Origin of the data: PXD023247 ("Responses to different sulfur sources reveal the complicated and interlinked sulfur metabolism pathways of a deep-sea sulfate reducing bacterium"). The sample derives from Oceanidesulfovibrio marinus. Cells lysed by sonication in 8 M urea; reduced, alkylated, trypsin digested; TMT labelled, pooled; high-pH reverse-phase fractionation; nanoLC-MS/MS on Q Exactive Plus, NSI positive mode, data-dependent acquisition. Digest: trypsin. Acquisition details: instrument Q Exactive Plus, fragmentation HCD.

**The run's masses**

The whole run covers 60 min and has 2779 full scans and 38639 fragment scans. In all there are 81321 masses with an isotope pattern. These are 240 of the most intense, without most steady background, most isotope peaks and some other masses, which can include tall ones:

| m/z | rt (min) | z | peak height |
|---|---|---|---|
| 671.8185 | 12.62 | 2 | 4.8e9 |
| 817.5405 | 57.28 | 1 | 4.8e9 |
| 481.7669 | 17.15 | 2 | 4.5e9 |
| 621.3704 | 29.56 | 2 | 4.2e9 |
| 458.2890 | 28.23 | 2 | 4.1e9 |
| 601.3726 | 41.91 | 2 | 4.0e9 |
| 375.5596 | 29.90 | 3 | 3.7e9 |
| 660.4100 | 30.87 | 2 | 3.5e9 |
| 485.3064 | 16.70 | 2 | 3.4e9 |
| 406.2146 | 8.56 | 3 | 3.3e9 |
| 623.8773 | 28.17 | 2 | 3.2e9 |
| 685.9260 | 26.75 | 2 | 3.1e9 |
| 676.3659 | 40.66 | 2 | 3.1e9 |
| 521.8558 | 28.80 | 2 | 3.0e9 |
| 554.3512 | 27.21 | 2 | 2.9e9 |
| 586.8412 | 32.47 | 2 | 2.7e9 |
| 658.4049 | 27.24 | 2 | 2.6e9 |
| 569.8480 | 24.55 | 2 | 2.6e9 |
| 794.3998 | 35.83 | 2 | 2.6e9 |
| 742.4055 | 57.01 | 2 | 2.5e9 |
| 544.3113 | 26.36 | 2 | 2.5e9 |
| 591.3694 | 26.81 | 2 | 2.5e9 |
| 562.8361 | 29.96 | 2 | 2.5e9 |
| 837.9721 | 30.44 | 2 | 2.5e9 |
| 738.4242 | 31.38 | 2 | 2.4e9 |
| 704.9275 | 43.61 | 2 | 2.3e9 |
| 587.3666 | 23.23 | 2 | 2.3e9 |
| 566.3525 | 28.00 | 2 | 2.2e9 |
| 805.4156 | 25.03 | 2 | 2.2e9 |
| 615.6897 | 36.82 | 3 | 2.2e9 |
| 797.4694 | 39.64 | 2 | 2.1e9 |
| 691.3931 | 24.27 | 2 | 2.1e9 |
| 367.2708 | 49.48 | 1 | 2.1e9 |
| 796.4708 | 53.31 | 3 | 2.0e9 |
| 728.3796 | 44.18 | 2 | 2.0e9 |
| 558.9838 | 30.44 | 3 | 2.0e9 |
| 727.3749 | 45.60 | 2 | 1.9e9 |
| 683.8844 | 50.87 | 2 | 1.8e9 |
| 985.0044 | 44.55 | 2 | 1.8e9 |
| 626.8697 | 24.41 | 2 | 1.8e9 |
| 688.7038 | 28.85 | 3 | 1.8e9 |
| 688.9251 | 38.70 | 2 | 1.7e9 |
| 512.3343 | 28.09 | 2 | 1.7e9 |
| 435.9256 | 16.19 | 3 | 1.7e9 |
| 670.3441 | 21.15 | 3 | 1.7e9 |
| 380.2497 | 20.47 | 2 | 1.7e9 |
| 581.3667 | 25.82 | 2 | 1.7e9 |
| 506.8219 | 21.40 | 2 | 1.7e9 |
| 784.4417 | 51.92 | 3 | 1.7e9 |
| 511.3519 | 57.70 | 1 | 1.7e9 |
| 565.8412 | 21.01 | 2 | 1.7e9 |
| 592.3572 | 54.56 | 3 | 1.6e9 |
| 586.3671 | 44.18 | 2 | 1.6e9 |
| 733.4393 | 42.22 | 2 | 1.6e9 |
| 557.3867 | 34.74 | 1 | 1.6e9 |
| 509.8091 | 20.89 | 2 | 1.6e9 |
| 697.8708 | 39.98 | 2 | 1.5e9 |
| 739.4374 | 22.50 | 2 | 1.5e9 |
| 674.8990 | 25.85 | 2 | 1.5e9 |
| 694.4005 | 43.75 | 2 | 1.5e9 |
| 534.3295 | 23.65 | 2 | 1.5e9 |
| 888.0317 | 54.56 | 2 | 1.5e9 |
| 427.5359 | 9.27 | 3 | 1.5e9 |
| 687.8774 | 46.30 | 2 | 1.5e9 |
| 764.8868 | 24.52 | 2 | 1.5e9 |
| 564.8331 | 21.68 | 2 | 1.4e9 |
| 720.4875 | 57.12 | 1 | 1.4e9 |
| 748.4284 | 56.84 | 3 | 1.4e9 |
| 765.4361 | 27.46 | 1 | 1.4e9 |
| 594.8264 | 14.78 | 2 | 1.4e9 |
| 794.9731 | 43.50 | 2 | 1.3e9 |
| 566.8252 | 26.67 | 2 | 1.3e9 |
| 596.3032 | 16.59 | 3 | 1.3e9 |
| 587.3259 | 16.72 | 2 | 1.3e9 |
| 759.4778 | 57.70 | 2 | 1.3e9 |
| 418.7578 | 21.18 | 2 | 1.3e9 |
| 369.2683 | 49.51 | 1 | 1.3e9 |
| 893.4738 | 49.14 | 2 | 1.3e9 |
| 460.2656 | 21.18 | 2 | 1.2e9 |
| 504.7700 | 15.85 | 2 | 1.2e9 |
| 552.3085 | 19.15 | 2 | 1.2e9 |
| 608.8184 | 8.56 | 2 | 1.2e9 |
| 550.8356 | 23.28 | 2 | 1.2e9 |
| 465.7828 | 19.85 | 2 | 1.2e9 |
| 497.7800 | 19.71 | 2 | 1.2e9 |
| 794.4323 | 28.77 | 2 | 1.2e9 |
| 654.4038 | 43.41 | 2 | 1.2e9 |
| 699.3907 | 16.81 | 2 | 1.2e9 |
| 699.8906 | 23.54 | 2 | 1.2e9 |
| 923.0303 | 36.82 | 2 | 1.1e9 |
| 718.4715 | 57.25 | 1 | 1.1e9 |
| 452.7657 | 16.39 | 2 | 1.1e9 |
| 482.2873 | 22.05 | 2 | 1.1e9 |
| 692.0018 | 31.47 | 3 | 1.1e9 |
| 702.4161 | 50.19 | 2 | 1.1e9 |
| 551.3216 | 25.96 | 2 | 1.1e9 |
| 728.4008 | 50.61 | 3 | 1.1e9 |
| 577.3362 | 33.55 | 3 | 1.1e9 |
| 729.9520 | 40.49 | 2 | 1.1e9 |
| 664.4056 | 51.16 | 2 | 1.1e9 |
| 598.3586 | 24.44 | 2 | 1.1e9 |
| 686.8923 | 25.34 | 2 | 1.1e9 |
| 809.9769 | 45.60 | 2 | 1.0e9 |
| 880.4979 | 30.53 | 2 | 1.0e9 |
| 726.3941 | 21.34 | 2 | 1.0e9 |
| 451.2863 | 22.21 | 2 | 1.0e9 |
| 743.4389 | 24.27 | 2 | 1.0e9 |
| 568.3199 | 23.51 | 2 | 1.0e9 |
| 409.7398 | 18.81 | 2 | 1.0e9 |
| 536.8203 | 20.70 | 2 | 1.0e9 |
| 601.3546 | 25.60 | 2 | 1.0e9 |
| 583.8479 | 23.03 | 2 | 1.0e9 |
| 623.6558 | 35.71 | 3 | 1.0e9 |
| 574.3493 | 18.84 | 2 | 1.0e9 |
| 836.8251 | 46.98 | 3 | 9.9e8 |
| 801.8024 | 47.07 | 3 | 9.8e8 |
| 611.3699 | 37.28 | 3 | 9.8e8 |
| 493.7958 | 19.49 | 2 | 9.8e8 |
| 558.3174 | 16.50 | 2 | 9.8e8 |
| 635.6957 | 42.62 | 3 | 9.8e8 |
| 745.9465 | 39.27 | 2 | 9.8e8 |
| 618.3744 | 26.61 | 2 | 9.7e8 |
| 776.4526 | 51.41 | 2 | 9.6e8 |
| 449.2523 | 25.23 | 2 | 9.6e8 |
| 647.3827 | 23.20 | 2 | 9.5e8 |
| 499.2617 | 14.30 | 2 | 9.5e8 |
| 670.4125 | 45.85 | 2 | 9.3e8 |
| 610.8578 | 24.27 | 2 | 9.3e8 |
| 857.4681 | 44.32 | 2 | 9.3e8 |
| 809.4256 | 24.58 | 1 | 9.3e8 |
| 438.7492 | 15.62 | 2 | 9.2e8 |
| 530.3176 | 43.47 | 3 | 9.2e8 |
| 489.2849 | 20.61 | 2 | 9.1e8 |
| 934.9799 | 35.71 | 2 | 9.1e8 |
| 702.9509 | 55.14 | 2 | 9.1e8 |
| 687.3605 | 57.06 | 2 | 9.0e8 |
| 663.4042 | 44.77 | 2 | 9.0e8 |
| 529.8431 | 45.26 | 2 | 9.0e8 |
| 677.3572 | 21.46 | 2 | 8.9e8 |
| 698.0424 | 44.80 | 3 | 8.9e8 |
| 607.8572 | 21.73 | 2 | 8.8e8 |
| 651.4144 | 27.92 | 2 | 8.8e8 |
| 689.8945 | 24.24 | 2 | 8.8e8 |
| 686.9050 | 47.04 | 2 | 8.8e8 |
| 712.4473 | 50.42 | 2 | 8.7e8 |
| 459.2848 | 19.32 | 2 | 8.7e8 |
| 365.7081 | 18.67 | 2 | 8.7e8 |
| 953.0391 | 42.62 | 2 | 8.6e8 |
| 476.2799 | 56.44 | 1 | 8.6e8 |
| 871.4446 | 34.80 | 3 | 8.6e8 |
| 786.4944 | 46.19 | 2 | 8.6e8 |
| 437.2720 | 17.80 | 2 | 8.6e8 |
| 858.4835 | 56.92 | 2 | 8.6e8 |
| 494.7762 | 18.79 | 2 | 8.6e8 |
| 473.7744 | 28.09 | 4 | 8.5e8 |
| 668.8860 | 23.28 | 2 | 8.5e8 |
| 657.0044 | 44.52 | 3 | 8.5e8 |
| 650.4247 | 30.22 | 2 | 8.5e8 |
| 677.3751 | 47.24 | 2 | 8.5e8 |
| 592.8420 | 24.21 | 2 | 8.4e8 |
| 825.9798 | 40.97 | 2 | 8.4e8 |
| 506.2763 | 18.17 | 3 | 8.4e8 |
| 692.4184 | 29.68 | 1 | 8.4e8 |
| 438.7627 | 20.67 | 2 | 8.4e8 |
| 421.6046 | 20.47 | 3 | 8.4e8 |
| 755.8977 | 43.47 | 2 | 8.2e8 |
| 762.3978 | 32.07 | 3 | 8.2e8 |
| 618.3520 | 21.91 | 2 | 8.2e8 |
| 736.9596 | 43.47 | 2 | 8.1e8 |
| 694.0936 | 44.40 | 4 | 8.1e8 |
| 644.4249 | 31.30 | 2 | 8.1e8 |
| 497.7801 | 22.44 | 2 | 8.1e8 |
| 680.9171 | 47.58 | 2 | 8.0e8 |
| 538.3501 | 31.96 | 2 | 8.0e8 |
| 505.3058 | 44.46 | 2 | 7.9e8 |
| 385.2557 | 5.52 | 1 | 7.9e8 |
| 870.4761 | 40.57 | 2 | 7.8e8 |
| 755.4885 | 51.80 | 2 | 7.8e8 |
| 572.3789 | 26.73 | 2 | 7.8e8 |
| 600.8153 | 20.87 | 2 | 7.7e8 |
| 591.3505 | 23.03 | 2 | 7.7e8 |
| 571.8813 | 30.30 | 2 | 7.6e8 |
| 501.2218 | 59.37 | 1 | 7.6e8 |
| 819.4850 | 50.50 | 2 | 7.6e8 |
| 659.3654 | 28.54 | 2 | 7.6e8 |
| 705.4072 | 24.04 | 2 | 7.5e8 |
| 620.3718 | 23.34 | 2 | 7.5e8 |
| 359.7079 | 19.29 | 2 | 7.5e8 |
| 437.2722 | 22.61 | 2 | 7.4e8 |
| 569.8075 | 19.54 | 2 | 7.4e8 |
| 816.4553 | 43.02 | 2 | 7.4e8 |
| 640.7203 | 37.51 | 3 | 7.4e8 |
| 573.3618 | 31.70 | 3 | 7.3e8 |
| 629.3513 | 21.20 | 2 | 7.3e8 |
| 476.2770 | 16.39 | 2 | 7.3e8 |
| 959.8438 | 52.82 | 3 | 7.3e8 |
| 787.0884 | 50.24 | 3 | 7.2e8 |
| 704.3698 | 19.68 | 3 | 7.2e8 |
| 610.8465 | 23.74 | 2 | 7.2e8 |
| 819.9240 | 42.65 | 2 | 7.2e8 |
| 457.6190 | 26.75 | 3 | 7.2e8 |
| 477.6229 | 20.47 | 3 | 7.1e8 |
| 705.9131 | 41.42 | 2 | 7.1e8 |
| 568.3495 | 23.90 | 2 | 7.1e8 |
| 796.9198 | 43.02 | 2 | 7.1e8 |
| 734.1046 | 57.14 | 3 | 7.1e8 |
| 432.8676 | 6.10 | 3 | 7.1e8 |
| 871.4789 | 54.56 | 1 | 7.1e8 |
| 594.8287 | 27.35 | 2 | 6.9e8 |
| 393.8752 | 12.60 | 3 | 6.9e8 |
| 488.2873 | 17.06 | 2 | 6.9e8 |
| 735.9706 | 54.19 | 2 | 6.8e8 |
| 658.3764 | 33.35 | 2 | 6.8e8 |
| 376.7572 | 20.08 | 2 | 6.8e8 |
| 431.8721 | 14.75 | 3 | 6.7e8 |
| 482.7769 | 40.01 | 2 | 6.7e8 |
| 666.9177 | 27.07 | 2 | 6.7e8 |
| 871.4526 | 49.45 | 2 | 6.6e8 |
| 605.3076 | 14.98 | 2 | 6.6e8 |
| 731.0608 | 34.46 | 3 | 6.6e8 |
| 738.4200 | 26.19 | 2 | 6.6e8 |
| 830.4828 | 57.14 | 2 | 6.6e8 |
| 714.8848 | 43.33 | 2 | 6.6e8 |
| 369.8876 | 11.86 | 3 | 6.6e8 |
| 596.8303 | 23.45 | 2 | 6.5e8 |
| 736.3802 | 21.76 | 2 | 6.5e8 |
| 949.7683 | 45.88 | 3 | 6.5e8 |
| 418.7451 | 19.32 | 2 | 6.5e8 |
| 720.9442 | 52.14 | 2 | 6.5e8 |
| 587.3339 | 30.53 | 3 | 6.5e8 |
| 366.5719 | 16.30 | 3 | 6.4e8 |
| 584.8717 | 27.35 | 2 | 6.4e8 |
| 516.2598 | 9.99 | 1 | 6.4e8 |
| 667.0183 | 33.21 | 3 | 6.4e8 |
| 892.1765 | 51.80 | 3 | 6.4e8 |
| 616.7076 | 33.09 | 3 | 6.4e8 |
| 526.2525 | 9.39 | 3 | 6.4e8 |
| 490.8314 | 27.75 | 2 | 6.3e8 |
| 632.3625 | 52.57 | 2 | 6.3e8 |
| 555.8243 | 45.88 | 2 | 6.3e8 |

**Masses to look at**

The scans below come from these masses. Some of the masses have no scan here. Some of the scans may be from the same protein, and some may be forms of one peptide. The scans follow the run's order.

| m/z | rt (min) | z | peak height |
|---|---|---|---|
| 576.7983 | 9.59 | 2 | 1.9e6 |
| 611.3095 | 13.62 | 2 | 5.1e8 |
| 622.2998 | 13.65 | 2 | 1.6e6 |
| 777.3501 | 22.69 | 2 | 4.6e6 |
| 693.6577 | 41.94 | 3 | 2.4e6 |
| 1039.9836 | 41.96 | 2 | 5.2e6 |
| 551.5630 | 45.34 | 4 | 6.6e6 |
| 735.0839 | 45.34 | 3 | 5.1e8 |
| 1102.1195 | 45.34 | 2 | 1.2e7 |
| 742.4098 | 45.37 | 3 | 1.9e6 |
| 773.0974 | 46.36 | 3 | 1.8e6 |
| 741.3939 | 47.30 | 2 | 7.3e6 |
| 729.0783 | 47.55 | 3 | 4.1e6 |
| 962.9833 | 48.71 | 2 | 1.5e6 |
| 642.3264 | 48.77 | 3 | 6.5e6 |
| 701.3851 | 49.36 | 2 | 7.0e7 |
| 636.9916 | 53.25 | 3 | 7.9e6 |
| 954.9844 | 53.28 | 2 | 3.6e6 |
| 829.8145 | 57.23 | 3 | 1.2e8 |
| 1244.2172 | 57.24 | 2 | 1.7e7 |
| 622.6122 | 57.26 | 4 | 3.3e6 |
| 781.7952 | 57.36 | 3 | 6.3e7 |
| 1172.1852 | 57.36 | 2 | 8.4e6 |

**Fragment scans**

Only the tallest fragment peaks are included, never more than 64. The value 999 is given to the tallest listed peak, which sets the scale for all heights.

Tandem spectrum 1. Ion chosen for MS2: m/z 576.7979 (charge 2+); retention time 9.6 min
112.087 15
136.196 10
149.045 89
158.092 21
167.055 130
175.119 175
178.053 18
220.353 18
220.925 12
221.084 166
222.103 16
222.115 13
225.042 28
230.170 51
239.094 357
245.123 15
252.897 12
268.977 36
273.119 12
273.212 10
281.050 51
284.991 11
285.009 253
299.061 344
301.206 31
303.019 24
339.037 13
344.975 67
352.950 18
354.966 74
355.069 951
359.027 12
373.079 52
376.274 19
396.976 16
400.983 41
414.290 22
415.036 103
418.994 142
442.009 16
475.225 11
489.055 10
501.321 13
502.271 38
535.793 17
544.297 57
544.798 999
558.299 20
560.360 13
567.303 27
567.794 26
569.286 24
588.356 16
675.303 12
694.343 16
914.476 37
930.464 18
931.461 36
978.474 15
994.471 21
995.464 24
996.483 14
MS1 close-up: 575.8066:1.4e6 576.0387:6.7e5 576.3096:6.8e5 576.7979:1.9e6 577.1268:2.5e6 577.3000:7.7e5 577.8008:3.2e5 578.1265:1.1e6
Putative IDs:
1. [+229.1629]-ALSSM[+15.9949]QDR 90%
Source protein: TraR/DksA family transcriptional regulator (E8L03_10905, A0ABX6NI46)
Assigned peaks: 175.119 [y_1] | 301.206 [b_1] | 414.290 [b_2] | 501.321 [b_3] | 588.356 [b_4] | 978.474 [b_7] | 158.092 [y_1-NH3] | 273.119 [y_2-NH3] | 675.303 [y_6-CH4SO] | 914.476 [b_7-CH4SO] | 273.212 [a_1] | 560.360 [a_4] | 544.798 [precursor-CH4SO++] | 567.794 [precursor-H2O++] | 112.087 [imm R-NH3] | 230.170 [cleaved tag]

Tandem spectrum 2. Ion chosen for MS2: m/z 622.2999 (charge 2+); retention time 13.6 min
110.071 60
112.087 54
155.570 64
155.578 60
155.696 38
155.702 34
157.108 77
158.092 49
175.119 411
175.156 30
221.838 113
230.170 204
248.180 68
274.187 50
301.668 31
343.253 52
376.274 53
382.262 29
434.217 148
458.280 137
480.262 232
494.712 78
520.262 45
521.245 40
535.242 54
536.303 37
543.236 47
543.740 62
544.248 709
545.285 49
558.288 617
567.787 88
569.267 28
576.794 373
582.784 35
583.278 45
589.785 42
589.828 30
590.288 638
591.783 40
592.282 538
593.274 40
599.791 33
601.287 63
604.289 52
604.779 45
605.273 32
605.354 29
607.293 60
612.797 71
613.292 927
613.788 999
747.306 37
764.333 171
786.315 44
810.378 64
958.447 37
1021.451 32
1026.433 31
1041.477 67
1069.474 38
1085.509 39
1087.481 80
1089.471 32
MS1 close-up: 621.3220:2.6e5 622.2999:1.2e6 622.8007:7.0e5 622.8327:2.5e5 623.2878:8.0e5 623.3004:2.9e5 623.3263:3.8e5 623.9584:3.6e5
Putative IDs:
1. [+229.1629]-IDNSEC[+57.0215]VR with a sodium ion in place of a proton (+21.982 Da) (unlocalised) 90%
Source protein: Dissimilatory-type sulfite reductase subunit alpha (dsrA, A0A6P1ZMT0)
Assigned peaks: 175.119 [y_1] | 274.187 [y_2] | 434.217 [y_3] | 764.333 [y_6] | 343.253 [b_1] | 480.262 [b_2] | 810.378 [b_5] | 1069.474 [b_7] | 157.108 [y_1-H2O] | 158.092 [y_1-NH3] | 747.306 [y_6-NH3] | 1041.477 [a_7] | 613.292 [precursor-H2O++] | 613.788 [precursor-NH3++] | 112.087 [imm R-NH3] | 230.170 [cleaved tag]

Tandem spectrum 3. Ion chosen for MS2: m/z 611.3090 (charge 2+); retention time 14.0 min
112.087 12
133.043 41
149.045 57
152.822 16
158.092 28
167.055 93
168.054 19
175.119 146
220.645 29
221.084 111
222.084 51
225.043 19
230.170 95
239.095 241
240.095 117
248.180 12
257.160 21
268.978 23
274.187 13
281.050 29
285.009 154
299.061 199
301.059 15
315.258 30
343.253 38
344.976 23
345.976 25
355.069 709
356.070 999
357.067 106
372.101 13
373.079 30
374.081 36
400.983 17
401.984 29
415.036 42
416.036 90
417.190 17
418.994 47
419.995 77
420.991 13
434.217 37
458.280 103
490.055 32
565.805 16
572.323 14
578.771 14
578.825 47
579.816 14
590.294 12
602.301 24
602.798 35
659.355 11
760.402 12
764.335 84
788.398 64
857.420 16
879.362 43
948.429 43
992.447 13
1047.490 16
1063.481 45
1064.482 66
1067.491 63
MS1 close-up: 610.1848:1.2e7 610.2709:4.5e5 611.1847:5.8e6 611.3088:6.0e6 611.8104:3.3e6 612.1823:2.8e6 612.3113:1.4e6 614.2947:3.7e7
Against scan 2, the neutral mass is about 21.98 Da lighter. Shared peaks include scan 2's b_1, y_1, y_2, y_3 and y_6. Moved by the same mass: that scan's b_2 to 458.280, b_5 to 788.398, b_7 to 1047.490.
Putative IDs:
1. [+229.1629]-IDNSEC[+57.0215]VR 99%
Source protein: Dissimilatory-type sulfite reductase subunit alpha (dsrA, A0A6P1ZMT0)
Assigned peaks: 175.119 [y_1] | 274.187 [y_2] | 434.217 [y_3] | 764.335 [y_6] | 879.362 [y_7] | 343.253 [b_1] | 458.280 [b_2] | 572.323 [b_3] | 659.355 [b_4] | 788.398 [b_5] | 948.429 [b_6] | 1047.490 [b_7] | 158.092 [y_1-NH3] | 257.160 [y_2-NH3] | 417.190 [y_3-NH3] | 315.258 [a_1] | 760.402 [a_5] | 602.301 [precursor-H2O++] | 602.798 [precursor-NH3++] | 112.087 [imm R-NH3] | 133.043 [imm C(cam)] | 230.170 [cleaved tag]

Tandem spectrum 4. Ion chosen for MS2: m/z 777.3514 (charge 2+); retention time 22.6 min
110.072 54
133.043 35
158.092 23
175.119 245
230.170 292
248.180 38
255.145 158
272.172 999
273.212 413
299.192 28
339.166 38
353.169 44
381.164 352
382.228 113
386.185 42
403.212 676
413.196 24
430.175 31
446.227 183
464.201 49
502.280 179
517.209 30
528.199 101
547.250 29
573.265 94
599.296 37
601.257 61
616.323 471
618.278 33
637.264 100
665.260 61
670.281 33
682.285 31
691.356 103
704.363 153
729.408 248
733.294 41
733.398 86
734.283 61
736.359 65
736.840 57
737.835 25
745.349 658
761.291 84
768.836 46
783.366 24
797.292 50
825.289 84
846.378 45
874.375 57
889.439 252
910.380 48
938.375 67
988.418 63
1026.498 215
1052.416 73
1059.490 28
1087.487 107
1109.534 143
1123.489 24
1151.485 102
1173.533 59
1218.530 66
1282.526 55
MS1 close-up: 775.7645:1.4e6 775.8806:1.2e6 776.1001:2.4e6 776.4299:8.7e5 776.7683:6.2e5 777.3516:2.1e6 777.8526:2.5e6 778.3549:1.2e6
Putative IDs:
1. [+229.1629]-C[+47.9847]M[+15.9949]HC[+57.0215]INVMPR 90%
Source protein: Dissimilatory-type sulfite reductase subunit alpha (dsrA, A0A6P1ZMT0)
Assigned peaks: 175.119 [y_1] | 272.172 [y_2] | 403.212 [y_3] | 502.280 [y_4] | 616.323 [y_5] | 729.408 [y_6] | 889.439 [y_7] | 1026.498 [y_8] | 1173.533 [y_9] | 381.164 [b_1] | 528.199 [b_2] | 665.260 [b_3] | 825.289 [b_4] | 938.375 [b_5] | 1052.416 [b_6] | 1151.485 [b_7] | 1282.526 [b_8] | 158.092 [y_1-NH3] | 255.145 [y_2-NH3] | 386.185 [y_3-NH3] | 599.296 [y_5-NH3] | 1109.534 [y_9-CH4SO] | 464.201 [b_2-CH4SO] | 601.257 [b_3-CH4SO] | 761.291 [b_4-CH4SO] | 874.375 [b_5-CH4SO] | 988.418 [b_6-CH4SO] | 1087.487 [b_7-CH4SO] | 1218.530 [b_8-CH4SO] | 353.169 [a_1] | 637.264 [a_3] | 797.292 [a_4] | 910.380 [a_5] | 1123.489 [a_7] | 745.349 [precursor-CH4SO++] | 768.836 [precursor-NH3++] | 110.072 [imm H] | 133.043 [imm C(cam)] | 230.170 [cleaved tag]

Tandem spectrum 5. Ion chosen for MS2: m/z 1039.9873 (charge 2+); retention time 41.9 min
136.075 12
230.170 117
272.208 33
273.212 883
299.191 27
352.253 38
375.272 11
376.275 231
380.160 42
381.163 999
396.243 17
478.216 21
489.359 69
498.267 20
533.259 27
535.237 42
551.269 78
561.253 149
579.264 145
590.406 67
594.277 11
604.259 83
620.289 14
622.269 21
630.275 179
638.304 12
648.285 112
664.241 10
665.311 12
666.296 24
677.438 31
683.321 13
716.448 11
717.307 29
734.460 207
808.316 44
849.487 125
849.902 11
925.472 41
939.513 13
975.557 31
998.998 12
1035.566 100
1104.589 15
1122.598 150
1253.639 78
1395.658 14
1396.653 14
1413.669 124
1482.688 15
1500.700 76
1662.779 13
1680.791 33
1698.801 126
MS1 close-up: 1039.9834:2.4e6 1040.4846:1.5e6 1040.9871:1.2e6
Putative IDs:
1. [+229.1629]-C[+47.9847]PTSC[+57.0215]MSWDGSTLK[+229.1629] 90%
Source protein: Dissimilatory-type sulfite reductase subunit alpha (dsrA, A0A6P1ZMT0)
Assigned peaks: 376.275 [y_1] | 489.359 [y_2] | 590.406 [y_3] | 677.438 [y_4] | 734.460 [y_5] | 849.487 [y_6] | 1035.566 [y_7] | 1122.598 [y_8] | 1253.639 [y_9] | 1413.669 [y_10] | 1500.700 [y_11] | 1698.801 [y_13] | 849.902 [y_13++] | 381.163 [b_1] | 478.216 [b_2] | 579.264 [b_3] | 666.296 [b_4] | 716.448 [y_5-H2O] | 1104.589 [y_8-H2O] | 1395.658 [y_10-H2O] | 1396.653 [y_10-NH3] | 1482.688 [y_11-H2O] | 1680.791 [y_13-H2O] | 561.253 [b_3-H2O] | 648.285 [b_4-H2O] | 808.316 [b_5-H2O] | 551.269 [a_3] | 638.304 [a_4] | 664.241 [internal PTSC[+57.0215]MS] | 230.170 [cleaved tag]

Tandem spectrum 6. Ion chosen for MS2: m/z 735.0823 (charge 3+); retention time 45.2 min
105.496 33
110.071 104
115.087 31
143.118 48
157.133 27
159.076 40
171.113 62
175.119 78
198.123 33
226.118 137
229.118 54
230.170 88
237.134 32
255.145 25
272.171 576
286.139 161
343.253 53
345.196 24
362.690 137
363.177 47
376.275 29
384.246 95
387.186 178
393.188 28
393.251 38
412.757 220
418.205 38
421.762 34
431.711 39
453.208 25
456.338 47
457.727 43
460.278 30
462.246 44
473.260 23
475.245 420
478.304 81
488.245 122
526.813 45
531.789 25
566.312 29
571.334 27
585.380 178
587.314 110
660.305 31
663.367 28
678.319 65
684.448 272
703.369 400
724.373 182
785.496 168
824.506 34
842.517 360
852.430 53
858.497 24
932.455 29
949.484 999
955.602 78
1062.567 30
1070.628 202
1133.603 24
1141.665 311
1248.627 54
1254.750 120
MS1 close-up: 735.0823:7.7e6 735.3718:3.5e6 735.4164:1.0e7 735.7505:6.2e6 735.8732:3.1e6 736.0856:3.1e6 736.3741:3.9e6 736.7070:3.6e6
Putative IDs:
1. [+229.1629]-LLEVTGIDAIPQHVSEPR 99%
Source protein: Dissimilatory-type sulfite reductase subunit alpha (dsrA, A0A6P1ZMT0)
Assigned peaks: 175.119 [y_1] | 272.171 [y_2] | 488.245 [y_4] | 587.314 [y_5] | 724.373 [y_6] | 362.690 [y_6++] | 852.430 [y_7] | 949.484 [y_8] | 475.245 [y_8++] | 1062.567 [y_9] | 531.789 [y_9++] | 1133.603 [y_10] | 1248.627 [y_11] | 343.253 [b_1] | 456.338 [b_2] | 585.380 [b_3] | 684.448 [b_4] | 785.496 [b_5] | 842.517 [b_6] | 955.602 [b_7] | 1070.628 [b_8] | 1141.665 [b_9] | 1254.750 [b_10] | 858.497 [b_14++] | 255.145 [y_2-NH3] | 418.205 [y_7-NH3++] | 932.455 [y_8-NH3] | 824.506 [b_6-H2O] | 143.118 [internal GI-CO] | 159.076 [internal TG] | 171.113 [internal GI] | 198.123 [internal PQ-CO] | 226.118 [internal PQ] | 229.118 [internal EV] | 237.134 [internal HV] | 286.139 [internal GID] | 363.177 [internal PQH] | 387.186 [internal EVTG] | 453.208 [internal HVSE] | 462.246 [internal PQHV] | 678.319 [internal PQHVSE] | 110.071 [imm H] | 230.170 [cleaved tag]

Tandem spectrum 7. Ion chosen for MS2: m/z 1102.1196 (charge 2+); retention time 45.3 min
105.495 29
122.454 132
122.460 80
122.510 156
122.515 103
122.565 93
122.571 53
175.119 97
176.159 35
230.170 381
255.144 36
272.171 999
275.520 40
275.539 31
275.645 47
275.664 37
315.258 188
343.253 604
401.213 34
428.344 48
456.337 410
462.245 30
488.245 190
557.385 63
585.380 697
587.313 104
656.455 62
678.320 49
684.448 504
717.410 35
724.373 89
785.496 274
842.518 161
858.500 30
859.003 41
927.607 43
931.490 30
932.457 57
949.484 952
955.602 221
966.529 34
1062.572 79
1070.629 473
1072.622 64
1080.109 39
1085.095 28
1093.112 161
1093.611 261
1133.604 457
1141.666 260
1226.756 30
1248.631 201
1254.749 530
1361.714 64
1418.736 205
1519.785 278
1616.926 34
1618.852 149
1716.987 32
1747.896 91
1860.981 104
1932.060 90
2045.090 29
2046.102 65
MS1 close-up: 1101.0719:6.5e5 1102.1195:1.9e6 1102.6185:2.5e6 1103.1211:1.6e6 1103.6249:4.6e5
The same neutral mass as scan 6, in a different charge state and at about the same time. Recurring here: scan 6's y_2, y_4, y_5, y_6, y_8, y_9, y_10 and y_11.
Putative IDs:
1. [+229.1629]-LLEVTGIDAIPQHVSEPR 99%
Source protein: Dissimilatory-type sulfite reductase subunit alpha (dsrA, A0A6P1ZMT0)
Assigned peaks: 175.119 [y_1] | 272.171 [y_2] | 401.213 [y_3] | 488.245 [y_4] | 587.313 [y_5] | 724.373 [y_6] | 949.484 [y_8] | 1062.572 [y_9] | 1133.604 [y_10] | 1248.631 [y_11] | 1361.714 [y_12] | 1418.736 [y_13] | 1519.785 [y_14] | 1618.852 [y_15] | 1747.896 [y_16] | 1860.981 [y_17] | 343.253 [b_1] | 456.337 [b_2] | 585.380 [b_3] | 684.448 [b_4] | 785.496 [b_5] | 842.518 [b_6] | 955.602 [b_7] | 1070.629 [b_8] | 1141.666 [b_9] | 1254.749 [b_10] | 1616.926 [b_13] | 858.500 [b_14++] | 1932.060 [b_16] | 966.529 [b_16++] | 255.144 [y_2-NH3] | 932.457 [y_8-NH3] | 315.258 [a_1] | 428.344 [a_2] | 557.385 [a_3] | 656.455 [a_4] | 927.607 [a_7] | 1226.756 [a_10] | 1093.112 [precursor-H2O++] | 1093.611 [precursor-NH3++] | 462.245 [internal PQHV] | 678.320 [internal PQHVSE] | 230.170 [cleaved tag] | 859.003 [b_14++ isotope]

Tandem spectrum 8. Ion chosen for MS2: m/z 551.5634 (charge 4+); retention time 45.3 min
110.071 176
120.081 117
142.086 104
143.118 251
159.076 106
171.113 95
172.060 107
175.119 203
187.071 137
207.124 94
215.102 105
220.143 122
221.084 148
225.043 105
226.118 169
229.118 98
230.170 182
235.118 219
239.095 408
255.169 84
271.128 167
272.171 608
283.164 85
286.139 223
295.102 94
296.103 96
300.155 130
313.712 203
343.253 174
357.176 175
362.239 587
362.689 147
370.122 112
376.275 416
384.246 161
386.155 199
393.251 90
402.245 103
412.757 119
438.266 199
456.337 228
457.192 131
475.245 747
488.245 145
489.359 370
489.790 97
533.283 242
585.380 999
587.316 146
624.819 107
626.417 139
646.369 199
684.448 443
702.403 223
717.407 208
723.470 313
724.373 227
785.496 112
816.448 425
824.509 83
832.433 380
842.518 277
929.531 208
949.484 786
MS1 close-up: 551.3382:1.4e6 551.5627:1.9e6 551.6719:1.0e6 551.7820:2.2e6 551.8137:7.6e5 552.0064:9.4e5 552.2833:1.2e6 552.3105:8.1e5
The same neutral mass as scan 7, at another charge and at about the same time. The peaks in common include scan 7's b_5, b_6, y_1, y_2, y_4, y_5, y_6 and y_8.
Putative IDs:
1. [+229.1629]-LLEVTGIDAIPQHVSEPR 99%
Source protein: Dissimilatory-type sulfite reductase subunit alpha (dsrA, A0A6P1ZMT0)
Assigned peaks: 175.119 [y_1] | 272.171 [y_2] | 488.245 [y_4] | 587.316 [y_5] | 724.373 [y_6] | 362.689 [y_6++] | 949.484 [y_8] | 475.245 [y_8++] | 624.819 [y_11++] | 343.253 [b_1] | 456.337 [b_2] | 585.380 [b_3] | 684.448 [b_4] | 785.496 [b_5] | 842.518 [b_6] | 824.509 [b_6-H2O] | 286.139 [internal GID] | 300.155 [internal IDA] | 357.176 [internal GIDA] | 110.071 [imm H] | 230.170 [cleaved tag]

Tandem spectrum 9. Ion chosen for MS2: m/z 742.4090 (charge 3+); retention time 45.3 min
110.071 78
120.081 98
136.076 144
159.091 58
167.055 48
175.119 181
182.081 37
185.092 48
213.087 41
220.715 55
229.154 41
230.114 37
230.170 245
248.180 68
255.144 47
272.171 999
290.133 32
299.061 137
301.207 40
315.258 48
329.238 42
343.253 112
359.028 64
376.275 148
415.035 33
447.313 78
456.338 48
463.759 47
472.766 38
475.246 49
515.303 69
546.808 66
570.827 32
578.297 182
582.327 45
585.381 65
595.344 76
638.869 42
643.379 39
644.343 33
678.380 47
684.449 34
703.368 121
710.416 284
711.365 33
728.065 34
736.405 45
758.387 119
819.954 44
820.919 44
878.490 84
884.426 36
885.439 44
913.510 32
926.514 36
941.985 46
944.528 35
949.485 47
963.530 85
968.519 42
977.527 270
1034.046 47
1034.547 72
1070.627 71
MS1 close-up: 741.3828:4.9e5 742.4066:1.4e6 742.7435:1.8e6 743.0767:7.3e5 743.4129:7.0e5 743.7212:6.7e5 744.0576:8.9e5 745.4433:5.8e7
Putative IDs: no reliable match

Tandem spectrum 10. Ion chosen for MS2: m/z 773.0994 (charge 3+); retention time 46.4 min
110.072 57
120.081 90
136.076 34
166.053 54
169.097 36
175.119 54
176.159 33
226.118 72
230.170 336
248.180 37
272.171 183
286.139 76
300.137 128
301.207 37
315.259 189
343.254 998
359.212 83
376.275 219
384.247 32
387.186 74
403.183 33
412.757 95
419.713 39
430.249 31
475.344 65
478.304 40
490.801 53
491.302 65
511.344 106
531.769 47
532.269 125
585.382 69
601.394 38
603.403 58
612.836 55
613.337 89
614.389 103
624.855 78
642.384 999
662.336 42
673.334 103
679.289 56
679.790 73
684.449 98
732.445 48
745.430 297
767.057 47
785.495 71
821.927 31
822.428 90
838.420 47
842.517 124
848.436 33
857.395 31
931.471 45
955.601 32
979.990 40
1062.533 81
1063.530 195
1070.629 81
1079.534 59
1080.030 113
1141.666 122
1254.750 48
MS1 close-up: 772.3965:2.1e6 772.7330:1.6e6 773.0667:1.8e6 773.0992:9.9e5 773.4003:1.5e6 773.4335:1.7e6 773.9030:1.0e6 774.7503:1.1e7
Compared with scan 6, this peptide measures about 114.05 Da heavier. Recurring here: scan 6's b_3, b_4, b_5, b_6, b_7, b_8, b_9 and b_10. Shifted by that mass, divided by the ion's charge: scan 6's y_6 to 838.420 (y_7 here), y_6++ to 419.713 (y_7++ here), y_8 to 1063.530 (y_9 here), y_8++ to 532.269 (y_9++ here).
Putative IDs:
1. [+229.1629]-LLEVTGIDAIPQHVSEPRN 99%
Source protein: Dissimilatory-type sulfite reductase subunit alpha (dsrA, A0A6P1ZMT0)
Assigned peaks: 838.420 [y_7] | 419.713 [y_7++] | 1063.530 [y_9] | 532.269 [y_9++] | 931.471 [y_17++] | 343.254 [b_1] | 585.382 [b_3] | 684.449 [b_4] | 785.495 [b_5] | 842.517 [b_6] | 955.601 [b_7] | 1070.629 [b_8] | 1141.666 [b_9] | 1254.750 [b_10] | 673.334 [y_12-NH3++] | 315.259 [a_1] | 286.139 [internal GID] | 387.186 [internal EVTG] | 110.072 [imm H] | 230.170 [cleaved tag]

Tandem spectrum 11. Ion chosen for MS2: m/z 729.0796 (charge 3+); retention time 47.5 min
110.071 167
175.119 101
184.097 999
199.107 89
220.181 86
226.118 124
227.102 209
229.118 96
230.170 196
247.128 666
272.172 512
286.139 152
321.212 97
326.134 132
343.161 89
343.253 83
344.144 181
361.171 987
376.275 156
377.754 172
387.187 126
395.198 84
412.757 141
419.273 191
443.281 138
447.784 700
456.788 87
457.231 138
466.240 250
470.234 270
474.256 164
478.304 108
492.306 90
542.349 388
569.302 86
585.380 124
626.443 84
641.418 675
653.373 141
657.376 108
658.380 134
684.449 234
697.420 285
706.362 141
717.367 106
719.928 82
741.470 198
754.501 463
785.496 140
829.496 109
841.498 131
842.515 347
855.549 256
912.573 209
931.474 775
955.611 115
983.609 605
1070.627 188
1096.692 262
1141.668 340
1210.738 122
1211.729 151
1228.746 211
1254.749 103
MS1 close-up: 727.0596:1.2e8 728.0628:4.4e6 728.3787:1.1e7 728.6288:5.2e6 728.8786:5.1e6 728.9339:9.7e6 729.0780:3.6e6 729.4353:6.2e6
Putative IDs:
1. [+229.1629]-LLEVTGIDAIPQHVS[-18.0106]EPR 50%
2. [+229.1629]-LLEVTGIDAIPQHVSE[-18.0106]PR 40%
The site of the modification is ambiguous.
Source protein: Dissimilatory-type sulfite reductase subunit alpha (dsrA, A0A6P1ZMT0)
Assigned peaks under the best match: 175.119 [y_1] | 272.172 [y_2] | 470.234 [y_4] | 569.302 [y_5] | 706.362 [y_6] | 931.474 [y_8] | 466.240 [y_8++] | 343.253 [b_1] | 585.380 [b_3] | 684.449 [b_4] | 785.496 [b_5] | 842.515 [b_6] | 955.611 [b_7] | 1070.627 [b_8] | 1141.668 [b_9] | 1254.749 [b_10] | 457.231 [y_8-H2O++] | 286.139 [internal GID] | 387.187 [internal EVTG] | 110.071 [imm H] | 230.170 [cleaved tag]

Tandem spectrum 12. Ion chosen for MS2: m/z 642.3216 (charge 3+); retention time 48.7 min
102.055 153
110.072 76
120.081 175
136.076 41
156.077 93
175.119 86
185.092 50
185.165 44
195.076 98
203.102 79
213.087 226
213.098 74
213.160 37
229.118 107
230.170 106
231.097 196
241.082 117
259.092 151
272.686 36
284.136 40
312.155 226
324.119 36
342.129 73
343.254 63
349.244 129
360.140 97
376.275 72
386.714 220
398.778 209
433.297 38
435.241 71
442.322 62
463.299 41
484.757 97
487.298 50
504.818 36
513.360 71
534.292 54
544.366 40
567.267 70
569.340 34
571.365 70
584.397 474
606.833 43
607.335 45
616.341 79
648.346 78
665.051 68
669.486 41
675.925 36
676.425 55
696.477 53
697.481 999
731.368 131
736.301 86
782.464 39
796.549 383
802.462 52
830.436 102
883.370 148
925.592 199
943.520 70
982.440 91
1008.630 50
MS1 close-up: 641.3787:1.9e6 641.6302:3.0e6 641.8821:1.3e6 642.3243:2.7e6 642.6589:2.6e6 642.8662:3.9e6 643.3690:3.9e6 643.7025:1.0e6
Putative IDs:
1. [+229.1629]-M[+15.9949]DDEFVLVDEALQR 90%
Source protein: TraR/DksA family transcriptional regulator (E8L03_10905, A0ABX6NI46)
Assigned peaks: 175.119 [y_1] | 487.298 [y_4] | 616.341 [y_5] | 731.368 [y_6] | 830.436 [y_7] | 943.520 [y_8] | 736.301 [b_4] | 883.370 [b_5] | 982.440 [b_6] | 102.055 [imm E] | 120.081 [imm F] | 230.170 [cleaved tag]

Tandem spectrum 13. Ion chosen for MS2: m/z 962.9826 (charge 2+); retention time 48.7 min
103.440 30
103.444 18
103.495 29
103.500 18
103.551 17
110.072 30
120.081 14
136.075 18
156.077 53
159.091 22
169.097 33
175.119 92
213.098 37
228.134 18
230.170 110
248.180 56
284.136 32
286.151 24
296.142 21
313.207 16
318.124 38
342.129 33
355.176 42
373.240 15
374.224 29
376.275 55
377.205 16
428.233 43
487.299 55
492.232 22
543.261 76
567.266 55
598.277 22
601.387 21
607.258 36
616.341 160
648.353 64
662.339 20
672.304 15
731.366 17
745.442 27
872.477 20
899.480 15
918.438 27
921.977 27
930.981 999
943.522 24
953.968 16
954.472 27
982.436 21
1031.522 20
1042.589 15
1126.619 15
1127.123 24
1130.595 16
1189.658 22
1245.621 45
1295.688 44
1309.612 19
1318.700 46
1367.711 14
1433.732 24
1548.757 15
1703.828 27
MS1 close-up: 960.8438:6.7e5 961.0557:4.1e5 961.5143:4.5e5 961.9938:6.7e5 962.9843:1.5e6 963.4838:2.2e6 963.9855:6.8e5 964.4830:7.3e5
The same neutral mass as scan 12, in a different charge state and at about the same time. Recurring here: scan 12's b_6, y_1, y_4, y_5, y_6 and y_8.
Putative IDs:
1. [+229.1629]-M[+15.9949]DDEFVLVDEALQR 99%
Source protein: TraR/DksA family transcriptional regulator (E8L03_10905, A0ABX6NI46)
Assigned peaks: 175.119 [y_1] | 487.299 [y_4] | 616.341 [y_5] | 731.366 [y_6] | 943.522 [y_8] | 1042.589 [y_9] | 1189.658 [y_10] | 1318.700 [y_11] | 1433.732 [y_12] | 1548.757 [y_13] | 377.205 [b_1] | 492.232 [b_2] | 607.258 [b_3] | 982.436 [b_6] | 1309.612 [b_9] | 286.151 [y_2-NH3] | 428.233 [b_2-CH4SO] | 543.261 [b_3-CH4SO] | 672.304 [b_4-CH4SO] | 918.438 [b_6-CH4SO] | 1031.522 [b_7-CH4SO] | 1130.595 [b_8-CH4SO] | 1245.621 [b_9-CH4SO] | 930.981 [precursor-CH4SO++] | 953.968 [precursor-H2O++] | 954.472 [precursor-NH3++] | 120.081 [imm F] | 230.170 [cleaved tag]

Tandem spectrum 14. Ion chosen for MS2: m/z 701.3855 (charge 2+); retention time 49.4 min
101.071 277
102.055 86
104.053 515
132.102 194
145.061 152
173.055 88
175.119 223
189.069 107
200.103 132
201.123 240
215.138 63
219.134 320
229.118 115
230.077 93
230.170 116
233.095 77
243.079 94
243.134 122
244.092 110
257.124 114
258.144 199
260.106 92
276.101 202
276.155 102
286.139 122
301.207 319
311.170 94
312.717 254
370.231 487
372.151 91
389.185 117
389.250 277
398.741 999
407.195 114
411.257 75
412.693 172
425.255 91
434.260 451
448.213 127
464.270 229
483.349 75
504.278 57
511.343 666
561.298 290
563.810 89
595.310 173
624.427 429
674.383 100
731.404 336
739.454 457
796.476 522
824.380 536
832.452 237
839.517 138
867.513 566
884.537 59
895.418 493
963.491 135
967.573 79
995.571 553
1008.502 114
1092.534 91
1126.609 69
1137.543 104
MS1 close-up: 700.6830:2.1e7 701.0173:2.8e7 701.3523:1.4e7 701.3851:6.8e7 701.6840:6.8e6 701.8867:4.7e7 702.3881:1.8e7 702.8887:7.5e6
Putative IDs:
1. [+229.1629]-APILDGAQMGSL 99%
Source protein: Dissimilatory-type sulfite reductase subunit alpha (dsrA, A0A6P1ZMT0)
Assigned peaks: 132.102 [y_1] | 219.134 [y_2] | 276.155 [y_3] | 407.195 [y_4] | 301.207 [b_1] | 511.343 [b_3] | 624.427 [b_4] | 739.454 [b_5] | 796.476 [b_6] | 867.513 [b_7] | 995.571 [b_8] | 1126.609 [b_9] | 201.123 [y_2-H2O] | 258.144 [y_3-H2O] | 389.185 [y_4-H2O] | 483.349 [a_3] | 839.517 [a_7] | 967.573 [a_8] | 244.092 [internal DGA] | 257.124 [internal GAQ] | 276.101 [internal MGS] | 286.139 [internal LDG] | 372.151 [internal DGAQ] | 101.071 [imm Q] | 104.053 [imm M] | 230.170 [cleaved tag]

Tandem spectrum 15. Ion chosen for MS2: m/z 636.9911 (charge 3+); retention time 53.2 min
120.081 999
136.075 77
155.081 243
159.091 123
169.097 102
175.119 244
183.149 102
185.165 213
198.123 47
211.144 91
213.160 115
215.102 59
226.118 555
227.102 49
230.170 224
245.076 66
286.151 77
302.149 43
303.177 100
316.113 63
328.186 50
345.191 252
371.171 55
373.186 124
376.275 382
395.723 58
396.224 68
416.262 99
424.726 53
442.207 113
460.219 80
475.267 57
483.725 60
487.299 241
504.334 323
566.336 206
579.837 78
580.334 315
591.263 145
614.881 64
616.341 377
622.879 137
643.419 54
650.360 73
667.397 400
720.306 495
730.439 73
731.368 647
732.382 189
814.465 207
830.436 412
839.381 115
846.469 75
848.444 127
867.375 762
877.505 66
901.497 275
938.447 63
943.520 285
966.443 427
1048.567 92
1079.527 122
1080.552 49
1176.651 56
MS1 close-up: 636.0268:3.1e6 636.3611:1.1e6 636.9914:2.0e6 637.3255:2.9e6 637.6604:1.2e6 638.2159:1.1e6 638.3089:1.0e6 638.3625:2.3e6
Compared with scan 12, this peptide measures about 15.99 Da lighter. Shared peaks include that scan's y_1, y_4, y_5, y_6, y_7 and y_8. Shifted by that mass: scan 12's b_4 to 720.306, b_5 to 867.375, b_6 to 966.443.
Putative IDs:
1. [+229.1629]-MDDEFVLVDEALQR 99%
Source protein: TraR/DksA family transcriptional regulator (E8L03_10905, A0ABX6NI46)
Assigned peaks: 175.119 [y_1] | 303.177 [y_2] | 416.262 [y_3] | 487.299 [y_4] | 616.341 [y_5] | 731.368 [y_6] | 830.436 [y_7] | 943.520 [y_8] | 591.263 [b_3] | 720.306 [b_4] | 867.375 [b_5] | 966.443 [b_6] | 1079.527 [b_7] | 286.151 [y_2-NH3] | 839.381 [a_5] | 938.447 [a_6] | 185.165 [internal VL-CO] | 213.160 [internal VL] | 215.102 [internal VD] | 245.076 [internal DE] | 316.113 [internal DEA] | 328.186 [internal LVD] | 120.081 [imm F] | 230.170 [cleaved tag]

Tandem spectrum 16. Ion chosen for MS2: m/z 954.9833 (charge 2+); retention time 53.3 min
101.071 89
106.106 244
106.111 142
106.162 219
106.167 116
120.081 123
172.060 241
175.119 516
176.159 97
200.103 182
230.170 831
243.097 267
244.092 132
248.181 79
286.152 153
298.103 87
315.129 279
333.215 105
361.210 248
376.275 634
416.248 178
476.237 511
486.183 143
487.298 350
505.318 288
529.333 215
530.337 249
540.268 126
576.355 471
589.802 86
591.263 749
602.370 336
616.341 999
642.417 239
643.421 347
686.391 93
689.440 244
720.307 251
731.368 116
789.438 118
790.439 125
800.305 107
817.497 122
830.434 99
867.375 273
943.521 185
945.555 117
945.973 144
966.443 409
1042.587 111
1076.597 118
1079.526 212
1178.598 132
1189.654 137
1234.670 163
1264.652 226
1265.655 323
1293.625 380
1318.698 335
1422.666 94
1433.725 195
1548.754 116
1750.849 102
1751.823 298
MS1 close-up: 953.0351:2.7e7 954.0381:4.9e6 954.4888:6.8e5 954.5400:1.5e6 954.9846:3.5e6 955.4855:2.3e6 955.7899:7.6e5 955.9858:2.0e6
The same neutral mass as scan 15, in a different charge state and at about the same time. Shared peaks include scan 15's b_6, b_7, y_1, y_4, y_5, y_6, y_7 and y_8.
Putative IDs:
1. [+229.1629]-MDDEFVLVDEALQR 99%
Source protein: TraR/DksA family transcriptional regulator (E8L03_10905, A0ABX6NI46)
Assigned peaks: 175.119 [y_1] | 487.298 [y_4] | 616.341 [y_5] | 731.368 [y_6] | 830.434 [y_7] | 943.521 [y_8] | 1042.587 [y_9] | 1189.654 [y_10] | 1318.698 [y_11] | 1433.725 [y_12] | 1548.754 [y_13] | 361.210 [b_1] | 476.237 [b_2] | 591.263 [b_3] | 720.307 [b_4] | 867.375 [b_5] | 966.443 [b_6] | 1079.526 [b_7] | 1178.598 [b_8] | 1293.625 [b_9] | 1422.666 [b_10] | 286.152 [y_2-NH3] | 333.215 [a_1] | 945.973 [precursor-H2O++] | 101.071 [imm Q] | 120.081 [imm F] | 230.170 [cleaved tag]

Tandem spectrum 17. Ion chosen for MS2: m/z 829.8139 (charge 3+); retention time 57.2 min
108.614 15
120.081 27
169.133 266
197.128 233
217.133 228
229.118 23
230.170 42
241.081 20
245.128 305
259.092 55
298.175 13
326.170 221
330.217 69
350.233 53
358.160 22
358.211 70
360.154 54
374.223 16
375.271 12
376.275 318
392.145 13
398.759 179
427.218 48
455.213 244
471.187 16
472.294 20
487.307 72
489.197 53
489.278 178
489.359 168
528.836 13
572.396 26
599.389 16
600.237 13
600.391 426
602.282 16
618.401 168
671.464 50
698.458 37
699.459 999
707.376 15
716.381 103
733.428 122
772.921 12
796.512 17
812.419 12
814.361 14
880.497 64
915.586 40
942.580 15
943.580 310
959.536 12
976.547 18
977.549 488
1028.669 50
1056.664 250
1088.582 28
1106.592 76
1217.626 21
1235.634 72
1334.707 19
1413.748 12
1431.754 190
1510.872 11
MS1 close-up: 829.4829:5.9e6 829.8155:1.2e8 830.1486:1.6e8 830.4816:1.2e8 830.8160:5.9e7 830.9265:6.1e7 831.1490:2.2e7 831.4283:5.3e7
Putative IDs:
1. [+229.1629]-GSLLVPFIPVEEPFDEIK[+229.1629] 99%
Source protein: Dissimilatory-type sulfite reductase subunit alpha (dsrA, A0A6P1ZMT0)
Assigned peaks: 376.275 [y_1] | 489.359 [y_2] | 618.401 [y_3] | 733.428 [y_4] | 880.497 [y_5] | 977.549 [y_6] | 489.278 [y_6++] | 1106.592 [y_7] | 1235.634 [y_8] | 1334.707 [y_9] | 1431.754 [y_10] | 716.381 [y_10++] | 772.921 [y_11++] | 374.223 [b_2] | 487.307 [b_3] | 600.391 [b_4] | 699.459 [b_5] | 796.512 [b_6] | 943.580 [b_7] | 1056.664 [b_8] | 1510.872 [b_12] | 358.211 [y_4-H2O++] | 959.536 [y_6-H2O] | 1088.582 [y_7-H2O] | 1217.626 [y_8-H2O] | 1413.748 [y_10-H2O] | 707.376 [y_10-H2O++] | 572.396 [a_4] | 671.464 [a_5] | 915.586 [a_7] | 1028.669 [a_8] | 169.133 [internal VP-CO] | 197.128 [internal VP] | 217.133 [internal PF-CO] | 229.118 [internal VE] | 241.081 [internal EE-H2O] | 245.128 [internal PF] | 259.092 [internal EE] | 326.170 [internal PVE] | 358.160 [internal VEE] | 360.154 [internal PFD] | 392.145 [internal FDE] | 455.213 [internal PVEE] | 489.197 [internal EPFD] | 602.282 [internal PFDEI] | 120.081 [imm F] | 230.170 [cleaved tag]

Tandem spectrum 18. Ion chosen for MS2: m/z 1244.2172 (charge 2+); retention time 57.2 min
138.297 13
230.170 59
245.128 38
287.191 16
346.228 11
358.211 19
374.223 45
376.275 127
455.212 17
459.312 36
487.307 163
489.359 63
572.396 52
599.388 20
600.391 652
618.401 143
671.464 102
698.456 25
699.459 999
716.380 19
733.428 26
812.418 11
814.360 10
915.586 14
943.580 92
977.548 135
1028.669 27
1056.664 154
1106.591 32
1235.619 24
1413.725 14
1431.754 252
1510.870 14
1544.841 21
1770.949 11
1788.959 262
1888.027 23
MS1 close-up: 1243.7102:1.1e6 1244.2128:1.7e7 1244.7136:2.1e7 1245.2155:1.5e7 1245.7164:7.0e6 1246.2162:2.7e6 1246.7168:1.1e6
Same neutral mass as scan 17, in a different charge state and at about the same time. Recurring here: scan 17's y_1, y_2, y_3, y_4, y_6, y_7, y_10 and y_10++.
Putative IDs:
1. [+229.1629]-GSLLVPFIPVEEPFDEIK[+229.1629] 99%
Source protein: Dissimilatory-type sulfite reductase subunit alpha (dsrA, A0A6P1ZMT0)
Assigned peaks: 376.275 [y_1] | 489.359 [y_2] | 618.401 [y_3] | 733.428 [y_4] | 977.548 [y_6] | 1106.591 [y_7] | 1431.754 [y_10] | 716.380 [y_10++] | 1544.841 [y_11] | 1788.959 [y_13] | 1888.027 [y_14] | 287.191 [b_1] | 374.223 [b_2] | 487.307 [b_3] | 600.391 [b_4] | 699.459 [b_5] | 943.580 [b_7] | 1056.664 [b_8] | 1510.870 [b_12] | 1770.949 [y_13-H2O] | 346.228 [a_2] | 459.312 [a_3] | 572.396 [a_4] | 671.464 [a_5] | 915.586 [a_7] | 1028.669 [a_8] | 245.128 [internal PF] | 358.211 [internal PFI] | 455.212 [internal PVEE] | 230.170 [cleaved tag]

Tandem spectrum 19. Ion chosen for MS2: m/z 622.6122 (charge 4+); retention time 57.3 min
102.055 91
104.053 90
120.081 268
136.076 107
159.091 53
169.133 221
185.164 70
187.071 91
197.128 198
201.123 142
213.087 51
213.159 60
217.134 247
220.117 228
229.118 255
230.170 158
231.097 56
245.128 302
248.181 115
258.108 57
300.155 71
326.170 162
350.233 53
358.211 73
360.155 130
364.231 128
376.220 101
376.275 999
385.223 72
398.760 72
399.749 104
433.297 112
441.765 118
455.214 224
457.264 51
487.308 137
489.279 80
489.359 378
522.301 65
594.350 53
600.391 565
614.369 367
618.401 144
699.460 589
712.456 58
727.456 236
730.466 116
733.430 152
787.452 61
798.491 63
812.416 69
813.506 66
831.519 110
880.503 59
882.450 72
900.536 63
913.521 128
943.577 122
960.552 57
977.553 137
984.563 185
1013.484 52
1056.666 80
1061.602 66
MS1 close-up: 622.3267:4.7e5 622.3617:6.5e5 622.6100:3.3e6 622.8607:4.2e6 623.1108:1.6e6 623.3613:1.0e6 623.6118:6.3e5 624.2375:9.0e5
Same neutral mass as scan 18, in a different charge state and at about the same time. The peaks in common include that scan's b_5, b_7, b_8, y_1, y_2, y_3, y_4 and y_6.
Putative IDs:
1. [+229.1629]-GSLLVPFIPVEEPFDEIK[+229.1629] 99%
Source protein: Dissimilatory-type sulfite reductase subunit alpha (dsrA, A0A6P1ZMT0)
Assigned peaks: 376.275 [y_1] | 489.359 [y_2] | 618.401 [y_3] | 733.430 [y_4] | 880.503 [y_5] | 977.553 [y_6] | 489.279 [y_6++] | 487.308 [b_3] | 600.391 [b_4] | 699.460 [b_5] | 943.577 [b_7] | 1056.666 [b_8] | 358.211 [y_4-H2O++] | 326.170 [internal PVE] | 360.155 [internal PFD] | 455.214 [internal PVEE] | 102.055 [imm E] | 120.081 [imm F] | 230.170 [cleaved tag]

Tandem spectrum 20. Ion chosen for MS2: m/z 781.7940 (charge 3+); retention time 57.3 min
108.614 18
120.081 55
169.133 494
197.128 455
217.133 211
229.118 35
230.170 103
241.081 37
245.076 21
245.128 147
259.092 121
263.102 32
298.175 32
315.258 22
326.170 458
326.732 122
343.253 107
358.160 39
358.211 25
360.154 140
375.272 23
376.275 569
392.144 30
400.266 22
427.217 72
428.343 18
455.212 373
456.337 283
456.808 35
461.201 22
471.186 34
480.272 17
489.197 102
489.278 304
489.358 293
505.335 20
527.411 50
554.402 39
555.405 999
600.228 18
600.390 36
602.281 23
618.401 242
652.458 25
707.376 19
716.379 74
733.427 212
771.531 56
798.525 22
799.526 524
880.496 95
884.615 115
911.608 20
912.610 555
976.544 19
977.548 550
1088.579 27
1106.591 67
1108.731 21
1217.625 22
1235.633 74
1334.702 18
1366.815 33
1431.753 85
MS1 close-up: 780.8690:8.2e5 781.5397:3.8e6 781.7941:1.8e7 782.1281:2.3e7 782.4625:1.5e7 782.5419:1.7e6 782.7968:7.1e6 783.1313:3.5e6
Relative to scan 19, the neutral mass is about 144.06 Da lighter. Recurring here: scan 19's y_1, y_2, y_3, y_4, y_5, y_6 and y_6++. Shifted by that mass: scan 19's b_3 to 343.253 (b_1 here), b_4 to 456.337 (b_2 here), b_5 to 555.405 (b_3 here), b_7 to 799.526 (b_5 here), b_8 to 912.610 (b_6 here).
Putative IDs:
1. [+229.1629]-LLVPFIPVEEPFDEIK[+229.1629] 99%
Source protein: Dissimilatory-type sulfite reductase subunit alpha (dsrA, A0A6P1ZMT0)
Assigned peaks: 376.275 [y_1] | 489.358 [y_2] | 618.401 [y_3] | 733.427 [y_4] | 880.496 [y_5] | 977.548 [y_6] | 489.278 [y_6++] | 1106.591 [y_7] | 1235.633 [y_8] | 1334.702 [y_9] | 1431.753 [y_10] | 716.379 [y_10++] | 343.253 [b_1] | 456.337 [b_2] | 555.405 [b_3] | 652.458 [b_4] | 799.526 [b_5] | 912.610 [b_6] | 1108.731 [b_8] | 1366.815 [b_10] | 600.390 [y_3-H2O] | 358.211 [y_4-H2O++] | 480.272 [y_6-H2O++] | 1088.579 [y_7-H2O] | 1217.625 [y_8-H2O] | 707.376 [y_10-H2O++] | 315.258 [a_1] | 428.343 [a_2] | 527.411 [a_3] | 771.531 [a_5] | 884.615 [a_6] | 169.133 [internal VP-CO] | 197.128 [internal VP] | 217.133 [internal PF-CO] | 229.118 [internal VE] | 241.081 [internal EE-H2O] | 245.076 [internal DE] | 245.128 [internal PF] | 259.092 [internal EE] | 263.102 [internal FD] | 326.170 [internal PVE] | 358.160 [internal VEE] | 360.154 [internal PFD] | 392.144 [internal FDE] | 455.212 [internal PVEE] | 489.197 [internal EPFD] | 602.281 [internal PFDEI] | 120.081 [imm F] | 230.170 [cleaved tag]

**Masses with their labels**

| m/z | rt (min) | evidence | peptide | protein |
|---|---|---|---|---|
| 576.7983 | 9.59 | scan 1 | [+229.1629]-ALSSM[+15.9949]QDR | TraR/DksA family transcriptional regulator (A0ABX6NI46) |
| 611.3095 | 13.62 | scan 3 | [+229.1629]-IDNSEC[+57.0215]VR | dsrA |
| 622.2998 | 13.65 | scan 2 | [+229.1629]-IDNSEC[+57.0215]VR with a sodium ion in place of a proton (+21.982 Da); the site is not settled | dsrA |
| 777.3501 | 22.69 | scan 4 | [+229.1629]-C[+47.9847]M[+15.9949]HC[+57.0215]INVMPR | dsrA |
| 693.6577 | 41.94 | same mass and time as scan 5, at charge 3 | [+229.1629]-C[+47.9847]PTSC[+57.0215]MSWDGSTLK[+229.1629] | dsrA |
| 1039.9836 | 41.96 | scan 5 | [+229.1629]-C[+47.9847]PTSC[+57.0215]MSWDGSTLK[+229.1629] | dsrA |
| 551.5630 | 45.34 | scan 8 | [+229.1629]-LLEVTGIDAIPQHVSEPR | dsrA |
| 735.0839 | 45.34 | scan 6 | [+229.1629]-LLEVTGIDAIPQHVSEPR | dsrA |
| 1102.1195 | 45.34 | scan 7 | [+229.1629]-LLEVTGIDAIPQHVSEPR | dsrA |
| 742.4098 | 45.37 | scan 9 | unknown | - |
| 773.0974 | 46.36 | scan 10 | [+229.1629]-LLEVTGIDAIPQHVSEPRN | dsrA |
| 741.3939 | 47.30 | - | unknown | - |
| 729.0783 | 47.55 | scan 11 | [+229.1629]-LLEVTGIDAIPQHVS[-18.0106]EPR (site uncertain) | dsrA |
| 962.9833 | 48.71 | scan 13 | [+229.1629]-M[+15.9949]DDEFVLVDEALQR | TraR/DksA family transcriptional regulator (A0ABX6NI46) |
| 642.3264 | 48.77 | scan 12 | [+229.1629]-M[+15.9949]DDEFVLVDEALQR | TraR/DksA family transcriptional regulator (A0ABX6NI46) |
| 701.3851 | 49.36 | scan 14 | [+229.1629]-APILDGAQMGSL | dsrA |
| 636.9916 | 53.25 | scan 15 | [+229.1629]-MDDEFVLVDEALQR | TraR/DksA family transcriptional regulator (A0ABX6NI46) |
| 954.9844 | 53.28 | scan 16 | [+229.1629]-MDDEFVLVDEALQR | TraR/DksA family transcriptional regulator (A0ABX6NI46) |
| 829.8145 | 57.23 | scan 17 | [+229.1629]-GSLLVPFIPVEEPFDEIK[+229.1629] | dsrA |
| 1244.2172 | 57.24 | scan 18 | [+229.1629]-GSLLVPFIPVEEPFDEIK[+229.1629] | dsrA |
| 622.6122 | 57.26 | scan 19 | [+229.1629]-GSLLVPFIPVEEPFDEIK[+229.1629] | dsrA |
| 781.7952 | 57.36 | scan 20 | [+229.1629]-LLVPFIPVEEPFDEIK[+229.1629] | dsrA |
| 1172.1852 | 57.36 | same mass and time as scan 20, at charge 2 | [+229.1629]-LLVPFIPVEEPFDEIK[+229.1629] | dsrA |

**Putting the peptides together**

- Scans 1, 12, 13, 15 and 16: 2 peptides of TraR/DksA family transcriptional regulator (E8L03_10905, A0ABX6NI46). These scans cover residues 55-76 of its 257 residues.
- Scans 2, 3, 4, 5, 6, 7, 8, 10, 11, 14, 17, 18, 19 and 20: 8 peptides of Dissimilatory-type sulfite reductase subunit alpha (dsrA, A0A6P1ZMT0). These scans cover residues 284-315, 333-359 and 391-409 of its 437 residues.